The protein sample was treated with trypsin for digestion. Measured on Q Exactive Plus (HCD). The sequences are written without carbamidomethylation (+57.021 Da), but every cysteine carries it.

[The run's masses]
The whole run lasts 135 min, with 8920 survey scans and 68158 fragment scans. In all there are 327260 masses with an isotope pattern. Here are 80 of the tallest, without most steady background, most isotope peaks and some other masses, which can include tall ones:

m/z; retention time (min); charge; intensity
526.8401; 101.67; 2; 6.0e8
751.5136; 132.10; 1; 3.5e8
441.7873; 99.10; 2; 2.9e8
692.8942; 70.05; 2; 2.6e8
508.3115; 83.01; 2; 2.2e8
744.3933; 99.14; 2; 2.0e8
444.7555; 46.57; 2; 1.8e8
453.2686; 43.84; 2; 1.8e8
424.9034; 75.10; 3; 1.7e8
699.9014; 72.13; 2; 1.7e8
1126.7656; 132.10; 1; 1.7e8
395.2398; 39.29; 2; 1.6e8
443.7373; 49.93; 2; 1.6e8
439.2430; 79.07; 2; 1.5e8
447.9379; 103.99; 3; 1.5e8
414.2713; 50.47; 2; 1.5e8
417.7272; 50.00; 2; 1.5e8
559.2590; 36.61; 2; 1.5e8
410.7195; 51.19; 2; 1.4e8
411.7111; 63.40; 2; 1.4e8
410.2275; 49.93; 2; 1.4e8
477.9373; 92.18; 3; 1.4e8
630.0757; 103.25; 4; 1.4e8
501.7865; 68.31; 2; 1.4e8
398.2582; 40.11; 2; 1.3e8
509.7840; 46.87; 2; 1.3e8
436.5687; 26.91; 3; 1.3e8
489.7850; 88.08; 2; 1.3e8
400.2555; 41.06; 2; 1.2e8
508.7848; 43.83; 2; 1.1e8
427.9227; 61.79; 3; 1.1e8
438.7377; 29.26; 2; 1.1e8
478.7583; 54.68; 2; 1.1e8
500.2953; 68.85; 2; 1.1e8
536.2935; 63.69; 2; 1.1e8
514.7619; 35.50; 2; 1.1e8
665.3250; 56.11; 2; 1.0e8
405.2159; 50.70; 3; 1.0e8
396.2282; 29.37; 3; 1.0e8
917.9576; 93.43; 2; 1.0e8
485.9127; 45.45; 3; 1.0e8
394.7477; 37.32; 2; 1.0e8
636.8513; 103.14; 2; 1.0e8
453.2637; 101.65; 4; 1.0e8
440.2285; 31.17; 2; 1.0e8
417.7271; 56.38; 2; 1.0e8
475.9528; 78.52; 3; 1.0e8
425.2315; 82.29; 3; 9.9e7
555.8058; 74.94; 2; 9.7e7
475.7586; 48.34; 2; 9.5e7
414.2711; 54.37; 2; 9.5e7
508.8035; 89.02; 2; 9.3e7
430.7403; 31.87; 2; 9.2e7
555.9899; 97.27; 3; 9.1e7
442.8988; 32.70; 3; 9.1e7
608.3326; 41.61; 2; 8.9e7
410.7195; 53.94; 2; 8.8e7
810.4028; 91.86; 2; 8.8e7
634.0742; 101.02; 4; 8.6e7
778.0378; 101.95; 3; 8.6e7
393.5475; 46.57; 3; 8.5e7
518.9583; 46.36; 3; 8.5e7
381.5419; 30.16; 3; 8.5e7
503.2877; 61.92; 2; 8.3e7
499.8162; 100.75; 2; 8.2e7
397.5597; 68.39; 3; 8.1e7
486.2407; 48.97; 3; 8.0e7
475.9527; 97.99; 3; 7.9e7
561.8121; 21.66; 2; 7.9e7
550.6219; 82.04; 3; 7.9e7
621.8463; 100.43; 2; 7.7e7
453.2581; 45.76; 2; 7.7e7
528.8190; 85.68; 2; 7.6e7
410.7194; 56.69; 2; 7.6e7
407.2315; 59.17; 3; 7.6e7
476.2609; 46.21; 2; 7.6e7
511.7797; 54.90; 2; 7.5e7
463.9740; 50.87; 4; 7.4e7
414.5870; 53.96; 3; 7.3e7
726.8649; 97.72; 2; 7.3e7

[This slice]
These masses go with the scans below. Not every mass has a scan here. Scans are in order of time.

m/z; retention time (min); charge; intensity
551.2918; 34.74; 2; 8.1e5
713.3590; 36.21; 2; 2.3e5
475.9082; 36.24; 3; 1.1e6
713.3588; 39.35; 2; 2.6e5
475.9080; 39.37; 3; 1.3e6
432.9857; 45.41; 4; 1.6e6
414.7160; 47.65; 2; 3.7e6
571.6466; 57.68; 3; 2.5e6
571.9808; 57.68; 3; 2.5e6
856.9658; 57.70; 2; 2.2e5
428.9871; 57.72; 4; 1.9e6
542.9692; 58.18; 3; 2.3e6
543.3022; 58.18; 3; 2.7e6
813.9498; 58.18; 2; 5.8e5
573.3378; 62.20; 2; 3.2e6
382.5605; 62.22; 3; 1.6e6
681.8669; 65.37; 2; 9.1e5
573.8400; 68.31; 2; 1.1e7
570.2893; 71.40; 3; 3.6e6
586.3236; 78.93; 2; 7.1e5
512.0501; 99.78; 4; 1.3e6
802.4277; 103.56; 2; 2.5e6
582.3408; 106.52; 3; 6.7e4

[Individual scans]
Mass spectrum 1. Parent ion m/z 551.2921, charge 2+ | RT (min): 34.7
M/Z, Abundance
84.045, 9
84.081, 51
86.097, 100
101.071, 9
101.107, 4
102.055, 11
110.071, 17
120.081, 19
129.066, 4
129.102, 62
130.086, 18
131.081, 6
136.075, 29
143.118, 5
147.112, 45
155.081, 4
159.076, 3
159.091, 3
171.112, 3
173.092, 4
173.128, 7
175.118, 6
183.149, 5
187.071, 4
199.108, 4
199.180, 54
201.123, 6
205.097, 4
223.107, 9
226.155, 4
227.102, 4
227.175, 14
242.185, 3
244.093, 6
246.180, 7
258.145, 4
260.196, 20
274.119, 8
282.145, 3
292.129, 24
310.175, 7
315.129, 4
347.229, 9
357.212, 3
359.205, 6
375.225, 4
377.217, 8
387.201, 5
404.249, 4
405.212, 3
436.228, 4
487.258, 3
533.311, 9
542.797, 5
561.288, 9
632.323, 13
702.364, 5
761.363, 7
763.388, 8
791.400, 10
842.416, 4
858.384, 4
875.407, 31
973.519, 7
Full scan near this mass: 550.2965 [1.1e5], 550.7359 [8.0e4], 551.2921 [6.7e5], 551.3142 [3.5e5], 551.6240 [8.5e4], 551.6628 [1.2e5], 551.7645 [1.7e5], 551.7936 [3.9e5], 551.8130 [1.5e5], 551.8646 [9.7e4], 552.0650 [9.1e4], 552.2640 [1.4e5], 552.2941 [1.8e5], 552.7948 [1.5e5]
What each peak is: 147.112 is y1+, 246.180 is y2+, 375.225 is y3+, 561.288 is y5+, 632.323 is y6+, 761.363 is y7+, 875.407 is y8+, 227.175 is b2+, 129.102 is y1-H2O+, 130.086 is y1-NH3+, 357.212 is y3-H2O+, 858.384 is y8-NH3+, 199.180 is a2+, 315.129 is internal NEA, 84.045 is immonium E-H2O, 84.081 is immonium K-NH3, 86.097 is immonium L/I, 101.107 is immonium K, 102.055 is immonium E
Rank 1: LINEAGEEVK - confident, 99%

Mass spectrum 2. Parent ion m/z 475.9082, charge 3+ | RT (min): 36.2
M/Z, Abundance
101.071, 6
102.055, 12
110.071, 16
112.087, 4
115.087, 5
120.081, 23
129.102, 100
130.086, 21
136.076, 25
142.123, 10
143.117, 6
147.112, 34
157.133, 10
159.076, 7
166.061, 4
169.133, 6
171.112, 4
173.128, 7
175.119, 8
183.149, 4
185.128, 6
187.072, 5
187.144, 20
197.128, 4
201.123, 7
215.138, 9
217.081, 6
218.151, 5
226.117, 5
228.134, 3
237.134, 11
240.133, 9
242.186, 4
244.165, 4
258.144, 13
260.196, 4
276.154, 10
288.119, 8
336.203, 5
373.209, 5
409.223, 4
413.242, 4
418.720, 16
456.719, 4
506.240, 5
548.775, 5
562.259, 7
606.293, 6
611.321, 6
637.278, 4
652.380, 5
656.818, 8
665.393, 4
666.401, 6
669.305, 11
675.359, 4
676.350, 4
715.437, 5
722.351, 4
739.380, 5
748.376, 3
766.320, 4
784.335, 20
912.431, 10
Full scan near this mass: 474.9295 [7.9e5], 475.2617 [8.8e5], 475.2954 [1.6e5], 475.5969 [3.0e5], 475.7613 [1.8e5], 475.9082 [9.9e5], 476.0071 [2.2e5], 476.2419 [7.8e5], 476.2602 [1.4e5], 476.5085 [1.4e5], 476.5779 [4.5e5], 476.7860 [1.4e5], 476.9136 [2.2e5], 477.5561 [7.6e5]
What each peak is: 147.112 is y1+, 276.154 is y2+, 506.240 is y4+, 669.305 is y5+, 784.335 is y6+, 912.431 is y7+, 456.719 is y7++, 548.775 is y9++, 606.293 is y10++, 656.818 is y11++, 215.138 is b2+, 129.102 is y1-H2O+, 130.086 is y1-NH3+, 258.144 is y2-H2O+, 766.320 is y6-H2O+, 197.128 is b2-H2O+, 187.144 is a2+, 288.119 is internal TDA, 102.055 is immonium E, 136.076 is immonium Y
Rank 1: ITDAIKN[Deamidated]YTEEK - confident, 99%

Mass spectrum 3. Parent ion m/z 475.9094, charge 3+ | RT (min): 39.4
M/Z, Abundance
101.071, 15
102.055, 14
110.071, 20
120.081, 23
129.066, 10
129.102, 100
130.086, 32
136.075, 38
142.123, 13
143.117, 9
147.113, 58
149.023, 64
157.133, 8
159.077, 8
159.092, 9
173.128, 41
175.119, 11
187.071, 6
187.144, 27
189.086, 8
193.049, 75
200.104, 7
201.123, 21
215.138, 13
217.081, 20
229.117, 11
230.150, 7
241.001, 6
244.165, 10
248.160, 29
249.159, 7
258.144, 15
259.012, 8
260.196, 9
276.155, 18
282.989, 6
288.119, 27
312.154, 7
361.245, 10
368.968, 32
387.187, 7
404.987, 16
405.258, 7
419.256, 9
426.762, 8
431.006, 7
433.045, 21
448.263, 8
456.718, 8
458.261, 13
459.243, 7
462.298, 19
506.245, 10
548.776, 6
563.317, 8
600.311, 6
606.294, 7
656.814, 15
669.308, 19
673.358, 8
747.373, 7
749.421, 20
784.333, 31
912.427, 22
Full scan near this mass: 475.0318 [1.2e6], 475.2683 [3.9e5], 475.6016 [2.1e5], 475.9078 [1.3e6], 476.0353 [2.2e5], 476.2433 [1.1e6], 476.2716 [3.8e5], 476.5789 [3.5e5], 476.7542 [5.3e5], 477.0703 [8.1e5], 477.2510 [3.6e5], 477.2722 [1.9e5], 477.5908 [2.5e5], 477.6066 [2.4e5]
The same precursor as scan 2, but 3 min later. The peaks in common include that scan's y4+, y5+, y6+, y7+, y7++, y9++, y10++ and y11++.
What each peak is: 147.113 is y1+, 276.155 is y2+, 506.245 is y4+, 669.308 is y5+, 784.333 is y6+, 912.427 is y7+, 456.718 is y7++, 548.776 is y9++, 606.294 is y10++, 656.814 is y11++, 215.138 is b2+, 129.102 is y1-H2O+, 130.086 is y1-NH3+, 258.144 is y2-H2O+, 387.187 is y3-H2O+, 312.154 is b3-H2O+, 187.144 is a2+, 288.119 is internal TDA, 102.055 is immonium E, 136.075 is immonium Y
Rank 1: ITDAIKN[Deamidated]YTEEK - confident, 99%

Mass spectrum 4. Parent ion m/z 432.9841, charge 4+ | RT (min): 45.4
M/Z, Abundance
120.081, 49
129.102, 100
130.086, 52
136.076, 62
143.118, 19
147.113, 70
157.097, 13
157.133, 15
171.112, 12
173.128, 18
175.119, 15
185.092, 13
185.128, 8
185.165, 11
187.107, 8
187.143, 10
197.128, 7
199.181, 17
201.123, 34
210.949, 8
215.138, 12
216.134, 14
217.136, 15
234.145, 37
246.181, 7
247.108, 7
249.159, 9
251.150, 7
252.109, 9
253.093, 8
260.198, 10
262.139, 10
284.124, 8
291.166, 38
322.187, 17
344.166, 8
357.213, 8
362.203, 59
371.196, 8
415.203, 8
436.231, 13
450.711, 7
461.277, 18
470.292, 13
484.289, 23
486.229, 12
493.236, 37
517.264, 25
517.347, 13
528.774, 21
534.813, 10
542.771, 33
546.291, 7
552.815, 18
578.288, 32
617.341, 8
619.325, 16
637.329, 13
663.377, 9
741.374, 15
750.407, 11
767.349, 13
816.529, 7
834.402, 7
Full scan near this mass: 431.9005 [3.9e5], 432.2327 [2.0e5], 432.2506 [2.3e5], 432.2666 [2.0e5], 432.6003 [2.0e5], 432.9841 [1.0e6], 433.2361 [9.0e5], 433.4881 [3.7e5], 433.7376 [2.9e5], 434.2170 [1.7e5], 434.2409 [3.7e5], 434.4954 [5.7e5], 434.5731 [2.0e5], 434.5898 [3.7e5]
What each peak is: 147.113 is y1+, 234.145 is y2+, 291.166 is y3+, 362.203 is y4+, 185.128 is b2+, 322.187 is b3+, 436.231 is b4+, 741.374 is b7+, 371.196 is b7++, 493.236 is b9++, 542.771 is b10++, 578.288 is b11++, 129.102 is y1-H2O+, 130.086 is y1-NH3+, 216.134 is y2-H2O+, 157.133 is a2+, 344.166 is internal PM[Oxidation]V, 415.203 is internal PM[Oxidation]VA
Rank 1: ALHNPAHPM[Oxidation]VAIVAGSK - confident, 99%

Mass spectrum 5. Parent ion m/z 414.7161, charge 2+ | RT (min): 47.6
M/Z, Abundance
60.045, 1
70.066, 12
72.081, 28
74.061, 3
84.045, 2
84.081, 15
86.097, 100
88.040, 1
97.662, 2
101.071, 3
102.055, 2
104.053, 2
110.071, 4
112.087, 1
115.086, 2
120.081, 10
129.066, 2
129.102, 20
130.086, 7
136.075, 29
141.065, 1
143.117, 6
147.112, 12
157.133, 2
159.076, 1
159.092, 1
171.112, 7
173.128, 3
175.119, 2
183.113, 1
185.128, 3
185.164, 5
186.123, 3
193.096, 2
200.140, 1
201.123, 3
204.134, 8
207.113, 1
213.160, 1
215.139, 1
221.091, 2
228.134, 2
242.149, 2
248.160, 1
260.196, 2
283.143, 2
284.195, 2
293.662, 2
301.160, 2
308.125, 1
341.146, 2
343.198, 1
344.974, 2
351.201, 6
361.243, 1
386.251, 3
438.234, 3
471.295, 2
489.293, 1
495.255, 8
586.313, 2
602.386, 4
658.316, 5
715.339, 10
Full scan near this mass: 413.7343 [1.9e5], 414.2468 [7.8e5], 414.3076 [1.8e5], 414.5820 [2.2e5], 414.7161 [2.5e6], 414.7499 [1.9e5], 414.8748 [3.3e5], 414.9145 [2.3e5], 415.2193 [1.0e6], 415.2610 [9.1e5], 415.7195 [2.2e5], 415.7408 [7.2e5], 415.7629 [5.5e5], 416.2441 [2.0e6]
What each peak is: 147.112 is y1+, 204.134 is y2+, 351.201 is y3+, 438.234 is y4+, 495.255 is y5+, 658.316 is y6+, 715.339 is y7+, 171.112 is b2+, 129.102 is y1-H2O+, 130.086 is y1-NH3+, 186.123 is y2-H2O+, 143.117 is a2+, 193.096 is internal GY-CO, 221.091 is internal GY, 308.125 is internal YGS, 60.045 is immonium S, 84.081 is immonium K-NH3, 86.097 is immonium L/I, 120.081 is immonium F, 136.075 is immonium Y
Rank 1: IGYGSFGK - possible, 50%; alternatively LGYGSFGK - possible, 50%
Mass alone cannot separate the I and L versions.

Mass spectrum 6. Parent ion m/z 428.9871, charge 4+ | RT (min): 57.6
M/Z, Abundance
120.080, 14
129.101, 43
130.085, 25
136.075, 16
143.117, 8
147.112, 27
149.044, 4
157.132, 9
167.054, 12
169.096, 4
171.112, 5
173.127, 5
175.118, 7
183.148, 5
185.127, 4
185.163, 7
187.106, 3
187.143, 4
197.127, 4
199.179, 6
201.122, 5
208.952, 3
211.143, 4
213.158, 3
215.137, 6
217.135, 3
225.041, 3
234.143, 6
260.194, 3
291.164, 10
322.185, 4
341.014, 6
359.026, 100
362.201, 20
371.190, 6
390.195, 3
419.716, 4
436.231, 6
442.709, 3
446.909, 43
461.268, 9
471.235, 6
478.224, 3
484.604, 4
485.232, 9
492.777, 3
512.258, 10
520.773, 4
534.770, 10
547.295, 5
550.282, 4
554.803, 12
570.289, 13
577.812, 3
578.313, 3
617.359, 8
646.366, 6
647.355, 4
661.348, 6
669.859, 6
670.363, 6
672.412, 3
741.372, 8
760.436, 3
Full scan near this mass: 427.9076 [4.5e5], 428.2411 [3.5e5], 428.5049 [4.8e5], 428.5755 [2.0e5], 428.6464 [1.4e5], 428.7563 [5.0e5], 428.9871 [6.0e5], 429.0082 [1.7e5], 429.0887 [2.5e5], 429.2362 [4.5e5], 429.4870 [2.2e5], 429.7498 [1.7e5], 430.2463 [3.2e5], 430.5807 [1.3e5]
Relative to scan 4, this peptide measures about 15.99 Da lighter. The peaks in common include that scan's b3+, b4+, b7+, b7++, y1+, y2+, y3+ and y4+. Moved by the same mass, divided by the ion's charge: scan 4's b9++ to 485.232, b10++ to 534.770, b11++ to 570.289.
What each peak is: 147.112 is y1+, 234.143 is y2+, 291.164 is y3+, 362.201 is y4+, 461.268 is y5+, 185.127 is b2+, 322.185 is b3+, 436.231 is b4+, 741.372 is b7+, 371.190 is b7++, 419.716 is b8++, 485.232 is b9++, 534.770 is b10++, 570.289 is b11++, 129.101 is y1-H2O+, 130.085 is y1-NH3+, 157.132 is a2+
Rank 1: ALHNPAHPMVAIVAGSK - confident, 99%

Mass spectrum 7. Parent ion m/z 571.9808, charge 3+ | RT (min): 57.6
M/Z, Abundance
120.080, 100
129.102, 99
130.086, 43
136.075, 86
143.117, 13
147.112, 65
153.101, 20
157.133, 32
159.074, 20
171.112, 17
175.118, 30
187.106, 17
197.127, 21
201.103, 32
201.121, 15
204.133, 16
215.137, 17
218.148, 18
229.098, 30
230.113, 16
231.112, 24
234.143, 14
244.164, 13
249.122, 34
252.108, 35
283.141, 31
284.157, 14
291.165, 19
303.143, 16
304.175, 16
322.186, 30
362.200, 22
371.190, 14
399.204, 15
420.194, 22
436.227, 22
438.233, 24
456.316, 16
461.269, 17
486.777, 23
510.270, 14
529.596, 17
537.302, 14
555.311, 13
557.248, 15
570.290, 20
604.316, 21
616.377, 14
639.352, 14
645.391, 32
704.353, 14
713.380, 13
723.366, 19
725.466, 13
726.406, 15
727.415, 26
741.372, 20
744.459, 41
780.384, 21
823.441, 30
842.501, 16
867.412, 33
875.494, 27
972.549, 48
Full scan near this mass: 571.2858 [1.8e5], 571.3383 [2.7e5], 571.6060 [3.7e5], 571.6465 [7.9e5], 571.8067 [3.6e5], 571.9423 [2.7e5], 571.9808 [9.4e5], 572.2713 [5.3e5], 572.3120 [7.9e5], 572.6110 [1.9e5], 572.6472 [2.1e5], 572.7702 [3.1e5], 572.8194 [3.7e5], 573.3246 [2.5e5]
What each peak is: 147.112 is y1+, 234.143 is y2+, 291.165 is y3+, 362.200 is y4+, 461.269 is y5+, 645.391 is y7+, 744.459 is y8+, 875.494 is y9+, 972.549 is y10+, 486.777 is y10++, 555.311 is y11++, 639.352 is y13++, 510.270 is y15+++, 322.186 is b3+, 436.227 is b4+, 604.316 is b6+, 741.372 is b7+, 371.190 is b7++, 570.290 is b11++, 129.102 is y1-H2O+, 130.086 is y1-NH3+, 304.175 is b3-H2O+, 723.366 is b7-H2O+, 157.133 is a2+, 713.380 is a7+, 283.141 is internal NPA, 399.204 is internal PMVA, 420.194 is internal HNPA
Rank 1: ALHNPAHPMVAIVAGSK at M+1 - confident, 99%

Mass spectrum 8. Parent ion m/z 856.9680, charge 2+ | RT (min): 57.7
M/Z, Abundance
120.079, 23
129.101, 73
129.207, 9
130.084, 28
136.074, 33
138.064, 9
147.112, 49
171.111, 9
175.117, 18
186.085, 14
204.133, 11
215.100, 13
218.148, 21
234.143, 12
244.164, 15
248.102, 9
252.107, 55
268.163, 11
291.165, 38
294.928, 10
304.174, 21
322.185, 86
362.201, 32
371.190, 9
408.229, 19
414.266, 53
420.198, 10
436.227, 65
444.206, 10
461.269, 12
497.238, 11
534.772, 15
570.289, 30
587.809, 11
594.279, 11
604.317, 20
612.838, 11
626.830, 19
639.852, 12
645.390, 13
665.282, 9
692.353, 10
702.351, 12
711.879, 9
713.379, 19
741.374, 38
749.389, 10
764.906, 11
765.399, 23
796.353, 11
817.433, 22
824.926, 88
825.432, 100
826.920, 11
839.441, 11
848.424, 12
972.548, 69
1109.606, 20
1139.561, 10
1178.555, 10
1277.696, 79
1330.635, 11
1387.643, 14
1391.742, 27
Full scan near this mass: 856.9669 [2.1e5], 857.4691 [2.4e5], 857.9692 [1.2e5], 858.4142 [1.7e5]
The same neutral mass as scan 6, at another charge and at about the same time. The peaks in common include scan 6's b7+, b10++, b11++, y1+, y2+, y3+, y4+ and y5+.
What each peak is: 147.112 is y1+, 234.143 is y2+, 291.165 is y3+, 362.201 is y4+, 461.269 is y5+, 645.390 is y7+, 972.548 is y10+, 1109.606 is y11+, 1277.696 is y13+, 1391.742 is y14+, 764.906 is y15++, 322.185 is b3+, 436.227 is b4+, 604.317 is b6+, 741.374 is b7+, 534.772 is b10++, 1139.561 is b11+, 570.289 is b11++, 626.830 is b12++, 711.879 is b14++, 129.101 is y1-H2O+, 130.084 is y1-NH3+, 304.174 is b3-H2O+, 408.229 is a4+, 713.379 is a7+, 171.111 is internal VA, 252.107 is internal HN, 420.198 is internal HNPA
Rank 1: ALHNPAHPMVAIVAGSK - confident, 99%

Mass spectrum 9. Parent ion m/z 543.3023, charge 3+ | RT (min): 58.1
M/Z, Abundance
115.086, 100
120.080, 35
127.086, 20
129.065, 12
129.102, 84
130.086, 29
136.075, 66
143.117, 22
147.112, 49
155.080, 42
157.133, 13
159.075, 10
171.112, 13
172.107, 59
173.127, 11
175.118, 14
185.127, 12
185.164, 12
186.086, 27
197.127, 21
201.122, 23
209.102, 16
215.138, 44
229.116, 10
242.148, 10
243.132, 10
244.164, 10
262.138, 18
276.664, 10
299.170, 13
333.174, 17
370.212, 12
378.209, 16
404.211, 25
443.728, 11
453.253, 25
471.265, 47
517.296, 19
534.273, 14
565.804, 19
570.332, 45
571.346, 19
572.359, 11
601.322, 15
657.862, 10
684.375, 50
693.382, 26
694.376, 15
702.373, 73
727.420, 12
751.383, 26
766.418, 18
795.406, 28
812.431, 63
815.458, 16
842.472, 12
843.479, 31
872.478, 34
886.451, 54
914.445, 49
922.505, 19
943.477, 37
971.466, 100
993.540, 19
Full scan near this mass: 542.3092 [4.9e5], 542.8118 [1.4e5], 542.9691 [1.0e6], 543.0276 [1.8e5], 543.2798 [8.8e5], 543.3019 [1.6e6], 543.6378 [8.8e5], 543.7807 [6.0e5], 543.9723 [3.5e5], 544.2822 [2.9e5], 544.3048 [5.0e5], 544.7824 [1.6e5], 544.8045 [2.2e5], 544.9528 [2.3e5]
What each peak is: 147.112 is y1+, 262.138 is y2+, 333.174 is y3+, 404.211 is y4+, 517.296 is y5+, 702.373 is y7+, 815.458 is y8+, 872.478 is y9+, 471.265 is b5+, 570.332 is b6+, 684.375 is b7+, 378.209 is b8++, 812.431 is b9+, 129.102 is y1-H2O+, 130.086 is y1-NH3+, 453.253 is b5-H2O+, 276.664 is b6-H2O++, 795.406 is b9-NH3+, 242.148 is internal AGL, 299.170 is internal LGQ
Rank 1: RAAATVNAGLGQLAADK at M+1 - confident, 99%

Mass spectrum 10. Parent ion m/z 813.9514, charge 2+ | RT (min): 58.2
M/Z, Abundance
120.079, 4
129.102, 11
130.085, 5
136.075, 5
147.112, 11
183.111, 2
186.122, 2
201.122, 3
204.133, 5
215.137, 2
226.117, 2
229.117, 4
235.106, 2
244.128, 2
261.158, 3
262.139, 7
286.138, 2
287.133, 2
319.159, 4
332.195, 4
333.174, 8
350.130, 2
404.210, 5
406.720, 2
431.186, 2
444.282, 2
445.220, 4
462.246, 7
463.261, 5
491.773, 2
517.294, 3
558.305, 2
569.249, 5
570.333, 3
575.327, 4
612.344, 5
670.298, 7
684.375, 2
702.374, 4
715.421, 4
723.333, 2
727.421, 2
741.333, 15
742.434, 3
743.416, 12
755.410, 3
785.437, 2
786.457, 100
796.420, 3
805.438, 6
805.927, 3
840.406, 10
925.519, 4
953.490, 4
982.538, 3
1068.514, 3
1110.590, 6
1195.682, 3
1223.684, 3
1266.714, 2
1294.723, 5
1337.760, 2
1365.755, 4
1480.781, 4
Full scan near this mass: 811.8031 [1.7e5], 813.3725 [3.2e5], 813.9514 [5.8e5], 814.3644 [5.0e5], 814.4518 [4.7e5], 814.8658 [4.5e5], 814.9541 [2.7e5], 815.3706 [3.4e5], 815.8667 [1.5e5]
What each peak is: 147.112 is y1+, 262.139 is y2+, 333.174 is y3+, 404.210 is y4+, 517.294 is y5+, 702.374 is y7+, 570.333 is b6+, 684.375 is b7+, 755.410 is b8+, 406.720 is b9++, 925.519 is b10+, 463.261 is b10++, 982.538 is b11+, 491.773 is b11++, 1110.590 is b12+, 1223.684 is b13+, 612.344 is b13++, 1294.723 is b14+, 1365.755 is b15+, 1480.781 is b16+, 129.102 is y1-H2O+, 130.085 is y1-NH3+, 244.128 is y2-H2O+, 727.421 is a8+, 1195.682 is a13+, 1266.714 is a14+, 1337.760 is a15+, 805.438 is precursor-NH3++
Rank 1: RAAATVNAGLGQLAADK - confident, 99%

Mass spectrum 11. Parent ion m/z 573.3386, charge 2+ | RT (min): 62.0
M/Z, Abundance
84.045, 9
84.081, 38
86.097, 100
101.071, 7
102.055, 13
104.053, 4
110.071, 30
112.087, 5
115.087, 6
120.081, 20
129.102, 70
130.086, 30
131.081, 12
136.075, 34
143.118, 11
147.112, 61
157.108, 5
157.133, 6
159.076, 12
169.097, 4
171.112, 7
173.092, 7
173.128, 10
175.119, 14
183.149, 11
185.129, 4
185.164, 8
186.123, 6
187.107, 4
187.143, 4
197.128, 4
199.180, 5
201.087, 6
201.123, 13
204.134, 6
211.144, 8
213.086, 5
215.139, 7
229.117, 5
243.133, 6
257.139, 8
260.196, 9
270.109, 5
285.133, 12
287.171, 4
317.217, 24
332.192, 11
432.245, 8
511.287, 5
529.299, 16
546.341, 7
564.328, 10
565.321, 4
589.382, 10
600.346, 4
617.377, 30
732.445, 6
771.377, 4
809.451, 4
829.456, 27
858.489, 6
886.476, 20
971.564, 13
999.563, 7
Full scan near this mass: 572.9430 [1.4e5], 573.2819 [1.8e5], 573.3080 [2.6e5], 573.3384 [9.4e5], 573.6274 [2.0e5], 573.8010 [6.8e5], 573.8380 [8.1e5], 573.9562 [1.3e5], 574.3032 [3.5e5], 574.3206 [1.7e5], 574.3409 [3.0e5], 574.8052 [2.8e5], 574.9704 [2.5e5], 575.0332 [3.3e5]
What each peak is: 147.112 is y1+, 260.196 is y2+, 317.217 is y3+, 432.245 is y4+, 529.299 is y5+, 546.341 is b4+, 617.377 is b5+, 829.456 is b7+, 886.476 is b8+, 999.563 is b9+, 129.102 is y1-H2O+, 130.086 is y1-NH3+, 589.382 is a5+, 971.564 is a9+, 564.328 is precursor-H2O++, 143.118 is internal GL-CO, 157.133 is internal LA-CO, 169.097 is internal AP, 171.112 is internal GL, 185.129 is internal LA, 213.086 is internal PN[Deamidated], 270.109 is internal PN[Deamidated]G, 84.081 is immonium K-NH3, 86.097 is immonium L/I, 112.087 is immonium R-NH3, 136.075 is immonium Y
Rank 1: RYILAPN[Deamidated]GLK - confident, 99%

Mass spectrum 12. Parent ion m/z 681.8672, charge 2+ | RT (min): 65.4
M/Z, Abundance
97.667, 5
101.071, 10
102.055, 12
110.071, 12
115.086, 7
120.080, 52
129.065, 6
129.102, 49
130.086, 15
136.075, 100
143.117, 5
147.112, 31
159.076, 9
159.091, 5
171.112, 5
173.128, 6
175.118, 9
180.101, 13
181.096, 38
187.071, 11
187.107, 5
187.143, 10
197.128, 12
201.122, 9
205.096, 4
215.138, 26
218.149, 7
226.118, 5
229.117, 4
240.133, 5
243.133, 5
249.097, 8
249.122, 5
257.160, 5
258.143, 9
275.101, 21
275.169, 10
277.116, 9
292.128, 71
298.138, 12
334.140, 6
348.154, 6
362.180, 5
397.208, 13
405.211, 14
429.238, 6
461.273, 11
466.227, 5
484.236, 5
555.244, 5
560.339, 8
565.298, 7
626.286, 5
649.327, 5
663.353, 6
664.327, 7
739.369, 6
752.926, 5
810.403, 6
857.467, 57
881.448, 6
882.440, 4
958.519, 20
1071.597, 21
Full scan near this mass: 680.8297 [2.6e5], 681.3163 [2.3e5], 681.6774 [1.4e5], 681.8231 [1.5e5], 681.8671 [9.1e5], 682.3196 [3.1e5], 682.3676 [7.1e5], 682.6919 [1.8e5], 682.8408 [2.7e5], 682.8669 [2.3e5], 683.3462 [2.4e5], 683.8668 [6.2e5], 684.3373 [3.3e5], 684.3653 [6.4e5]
What each peak is: 147.112 is y1+, 275.169 is y2+, 461.273 is y4+, 560.339 is y5+, 857.467 is y8+, 429.238 is y8++, 958.519 is y9+, 1071.597 is y10+, 292.128 is b2+, 405.211 is b3+, 129.102 is y1-H2O+, 130.086 is y1-NH3+, 257.160 is y2-H2O+, 258.143 is y2-NH3+, 275.101 is b2-NH3+, 187.107 is internal VS, 187.143 is internal LT-CO, 197.128 is internal LT-H2O, 201.122 is internal EV-CO, 215.138 is internal LT, 229.117 is internal EV, 298.138 is internal PAE, 397.208 is internal PAEV, 484.236 is internal PAEVS, 101.071 is immonium Q, 102.055 is immonium E, 136.075 is immonium Y
Rank 1: YQLTPAEVSVQK - confident, 99%

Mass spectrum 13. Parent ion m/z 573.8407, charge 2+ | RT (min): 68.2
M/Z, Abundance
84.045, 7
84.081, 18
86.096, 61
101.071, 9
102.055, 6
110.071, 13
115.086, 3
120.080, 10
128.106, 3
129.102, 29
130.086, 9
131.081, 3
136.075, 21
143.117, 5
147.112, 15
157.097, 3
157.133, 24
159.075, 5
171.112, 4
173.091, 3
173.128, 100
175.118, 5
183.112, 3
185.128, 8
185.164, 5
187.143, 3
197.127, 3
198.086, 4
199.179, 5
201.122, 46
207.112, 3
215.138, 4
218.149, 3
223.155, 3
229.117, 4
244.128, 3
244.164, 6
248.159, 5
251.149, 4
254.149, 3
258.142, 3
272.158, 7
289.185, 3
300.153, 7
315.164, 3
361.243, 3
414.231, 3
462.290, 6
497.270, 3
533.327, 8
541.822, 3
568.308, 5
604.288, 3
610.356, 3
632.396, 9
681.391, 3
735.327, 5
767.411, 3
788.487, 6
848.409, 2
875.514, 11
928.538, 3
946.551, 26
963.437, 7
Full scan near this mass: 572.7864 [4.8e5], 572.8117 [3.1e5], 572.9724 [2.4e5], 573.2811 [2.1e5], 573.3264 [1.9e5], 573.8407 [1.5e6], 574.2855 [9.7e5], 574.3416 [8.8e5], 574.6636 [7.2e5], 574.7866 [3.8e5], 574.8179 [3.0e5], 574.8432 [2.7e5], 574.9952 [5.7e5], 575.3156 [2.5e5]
What each peak is: 147.112 is y1+, 248.159 is y2+, 361.243 is y3+, 462.290 is y4+, 533.327 is y5+, 632.396 is y6+, 788.487 is y8+, 875.514 is y9+, 946.551 is y10+, 201.122 is b2+, 272.158 is b3+, 129.102 is y1-H2O+, 130.086 is y1-NH3+, 928.538 is y10-H2O+, 183.112 is b2-H2O+, 254.149 is b3-H2O+, 497.270 is b6-H2O+, 173.128 is a2+, 244.164 is a3+, 131.081 is internal AS-CO, 143.117 is internal VA-CO, 157.097 is internal GV, 159.075 is internal AS, 171.112 is internal VA, 173.091 is internal AT, 187.143 is internal TI-CO, 197.127 is internal TI-H2O, 215.138 is internal TI, 244.128 is internal SGV, 258.142 is internal VAS, 315.164 is internal VASG, 84.081 is immonium K-NH3, 86.096 is immonium L/I
Rank 1: TVASGVVATITK - confident, 99%

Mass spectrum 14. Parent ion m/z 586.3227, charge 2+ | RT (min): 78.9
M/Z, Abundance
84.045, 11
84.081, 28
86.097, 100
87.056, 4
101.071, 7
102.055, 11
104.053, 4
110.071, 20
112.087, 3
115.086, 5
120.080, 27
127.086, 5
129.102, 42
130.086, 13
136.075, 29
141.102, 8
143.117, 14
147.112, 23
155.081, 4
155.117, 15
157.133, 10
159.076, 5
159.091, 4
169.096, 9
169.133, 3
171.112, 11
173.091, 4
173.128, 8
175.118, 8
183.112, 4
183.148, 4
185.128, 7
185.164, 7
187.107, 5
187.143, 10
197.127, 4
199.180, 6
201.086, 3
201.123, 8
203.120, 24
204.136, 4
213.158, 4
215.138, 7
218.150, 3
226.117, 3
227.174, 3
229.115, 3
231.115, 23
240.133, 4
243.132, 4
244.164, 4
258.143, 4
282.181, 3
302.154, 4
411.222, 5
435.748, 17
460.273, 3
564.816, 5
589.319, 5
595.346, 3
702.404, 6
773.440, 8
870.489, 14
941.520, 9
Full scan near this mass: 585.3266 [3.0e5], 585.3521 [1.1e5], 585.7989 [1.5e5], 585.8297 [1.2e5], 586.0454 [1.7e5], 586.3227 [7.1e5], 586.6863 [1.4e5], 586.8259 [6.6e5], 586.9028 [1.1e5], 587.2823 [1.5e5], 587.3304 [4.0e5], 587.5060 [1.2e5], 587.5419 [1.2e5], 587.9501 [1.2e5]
What each peak is: 147.112 is y1+, 460.273 is y4+, 589.319 is y5+, 702.404 is y6+, 773.440 is y7+, 870.489 is y8+, 435.748 is y8++, 941.520 is y9+, 231.115 is b2+, 302.154 is b3+, 129.102 is y1-H2O+, 130.086 is y1-NH3+, 258.143 is y2-H2O+, 203.120 is a2+, 240.133 is internal APA, 282.181 is internal PAI, 411.222 is internal PAIE, 595.346 is internal PAIELA, 84.045 is immonium E-H2O, 84.081 is immonium K-NH3, 86.097 is immonium L/I, 102.055 is immonium E, 104.053 is immonium M
Rank 1: VMAPAIELAEK - confident, 99%

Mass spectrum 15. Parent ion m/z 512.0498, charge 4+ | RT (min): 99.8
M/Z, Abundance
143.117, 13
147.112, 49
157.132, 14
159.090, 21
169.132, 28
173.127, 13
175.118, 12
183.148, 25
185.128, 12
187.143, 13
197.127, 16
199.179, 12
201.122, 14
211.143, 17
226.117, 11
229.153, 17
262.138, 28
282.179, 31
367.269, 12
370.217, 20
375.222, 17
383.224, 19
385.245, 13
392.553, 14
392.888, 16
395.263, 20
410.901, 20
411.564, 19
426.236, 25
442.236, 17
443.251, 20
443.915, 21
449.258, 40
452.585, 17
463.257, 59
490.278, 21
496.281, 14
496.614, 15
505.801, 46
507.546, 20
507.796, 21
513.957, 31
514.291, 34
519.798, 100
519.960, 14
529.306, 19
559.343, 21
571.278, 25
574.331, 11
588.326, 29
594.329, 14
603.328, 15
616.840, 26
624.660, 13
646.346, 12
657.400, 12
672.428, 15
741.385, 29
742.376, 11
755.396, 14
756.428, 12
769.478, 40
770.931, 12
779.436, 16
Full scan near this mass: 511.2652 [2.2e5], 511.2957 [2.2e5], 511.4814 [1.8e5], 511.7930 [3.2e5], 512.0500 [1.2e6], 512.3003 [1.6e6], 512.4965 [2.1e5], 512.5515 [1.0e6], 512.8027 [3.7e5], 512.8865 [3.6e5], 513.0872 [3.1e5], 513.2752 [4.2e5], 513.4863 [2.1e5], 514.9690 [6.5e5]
What each peak is: 147.112 is y1+, 262.138 is y2+, 375.222 is y3+, 559.343 is y5+, 672.428 is y6+, 769.478 is y7+, 385.245 is y7++, 370.217 is b7++, 463.257 is b8++, 519.798 is b9++, 588.326 is b10++, 392.553 is b10+++, 426.236 is b11+++, 496.281 is b13+++, 779.436 is b14++, 519.960 is b14+++, 770.931 is b14-NH3++, 507.546 is precursor-H2O++++, 282.179 is internal PLA, 383.224 is internal TPLA, 395.263 is internal PLAI, 159.090 is immonium W, 392.888 is b10+++ M+1, 496.614 is b13+++ M+1, 507.796 is precursor-H2O++++ M+1
Rank 1: RARGLANWLHTPLAIIDK - confident, 99%

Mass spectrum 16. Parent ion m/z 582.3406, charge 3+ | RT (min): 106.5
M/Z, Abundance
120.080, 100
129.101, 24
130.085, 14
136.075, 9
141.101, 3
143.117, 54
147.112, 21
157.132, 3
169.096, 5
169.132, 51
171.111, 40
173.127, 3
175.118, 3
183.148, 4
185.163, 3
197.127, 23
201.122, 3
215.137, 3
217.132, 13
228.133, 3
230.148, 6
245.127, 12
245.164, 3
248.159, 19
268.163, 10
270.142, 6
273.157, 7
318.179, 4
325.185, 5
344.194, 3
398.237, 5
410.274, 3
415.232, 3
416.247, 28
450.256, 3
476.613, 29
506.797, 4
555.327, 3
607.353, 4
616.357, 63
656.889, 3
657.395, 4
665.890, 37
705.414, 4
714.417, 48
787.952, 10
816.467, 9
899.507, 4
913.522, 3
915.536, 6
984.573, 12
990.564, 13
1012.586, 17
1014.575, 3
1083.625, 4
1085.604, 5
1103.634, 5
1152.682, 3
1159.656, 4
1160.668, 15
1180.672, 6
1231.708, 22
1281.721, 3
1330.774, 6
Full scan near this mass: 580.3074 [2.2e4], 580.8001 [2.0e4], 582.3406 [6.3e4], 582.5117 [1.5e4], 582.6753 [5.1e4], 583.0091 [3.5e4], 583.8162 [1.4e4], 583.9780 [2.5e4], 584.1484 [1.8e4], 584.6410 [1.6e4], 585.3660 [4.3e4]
What each peak is: 147.112 is y1+, 248.159 is y2+, 416.247 is y4+, 990.564 is y9+, 1160.668 is y11+, 1231.708 is y12+, 616.357 is y12++, 1330.774 is y13+, 665.890 is y13++, 714.417 is y14++, 476.613 is y14+++, 787.952 is y15++, 171.111 is b2+, 318.179 is b3+, 415.232 is b4+, 129.101 is y1-H2O+, 130.085 is y1-NH3+, 230.148 is y2-H2O+, 398.237 is y4-H2O+, 915.536 is y8-H2O+, 607.353 is y12-H2O++, 656.889 is y13-H2O++, 705.414 is y14-H2O++, 143.117 is a2+, 141.101 is internal PA-CO, 169.096 is internal PA, 169.132 is internal PV-CO, 197.127 is internal PV, 217.132 is internal FP-CO, 228.133 is internal VAG, 245.127 is internal FP, 268.163 is internal PVA, 270.142 is internal PAT, 325.185 is internal PVAG, 344.194 is internal VFP, 120.080 is immonium F, 657.395 is y13-H2O++ M+1
Rank 1: AVFPVAGLGTRFLPATK - confident, 99%

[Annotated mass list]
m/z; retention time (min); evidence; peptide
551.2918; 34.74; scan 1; LINEAGEEVK
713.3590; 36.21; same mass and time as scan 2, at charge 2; ITDAIKN[Deamidated]YTEEK
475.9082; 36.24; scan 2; ITDAIKN[Deamidated]YTEEK
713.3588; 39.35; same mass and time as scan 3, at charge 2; ITDAIKN[Deamidated]YTEEK
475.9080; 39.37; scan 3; ITDAIKN[Deamidated]YTEEK
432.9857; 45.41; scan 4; ALHNPAHPM[Oxidation]VAIVAGSK
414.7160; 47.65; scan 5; IGYGSFGK (I or L uncertain)
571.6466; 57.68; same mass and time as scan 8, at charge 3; ALHNPAHPMVAIVAGSK
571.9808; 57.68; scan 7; ALHNPAHPMVAIVAGSK at M+1
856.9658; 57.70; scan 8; ALHNPAHPMVAIVAGSK
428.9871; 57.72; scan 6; ALHNPAHPMVAIVAGSK
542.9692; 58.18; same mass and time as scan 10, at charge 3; RAAATVNAGLGQLAADK
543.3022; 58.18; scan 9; RAAATVNAGLGQLAADK at M+1
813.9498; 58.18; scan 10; RAAATVNAGLGQLAADK
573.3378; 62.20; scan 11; RYILAPN[Deamidated]GLK
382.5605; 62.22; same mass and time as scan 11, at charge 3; RYILAPN[Deamidated]GLK
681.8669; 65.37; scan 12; YQLTPAEVSVQK
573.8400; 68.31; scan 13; TVASGVVATITK
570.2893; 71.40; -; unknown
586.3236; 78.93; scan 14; VMAPAIELAEK
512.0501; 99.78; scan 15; RARGLANWLHTPLAIIDK
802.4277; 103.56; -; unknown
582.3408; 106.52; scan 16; AVFPVAGLGTRFLPATK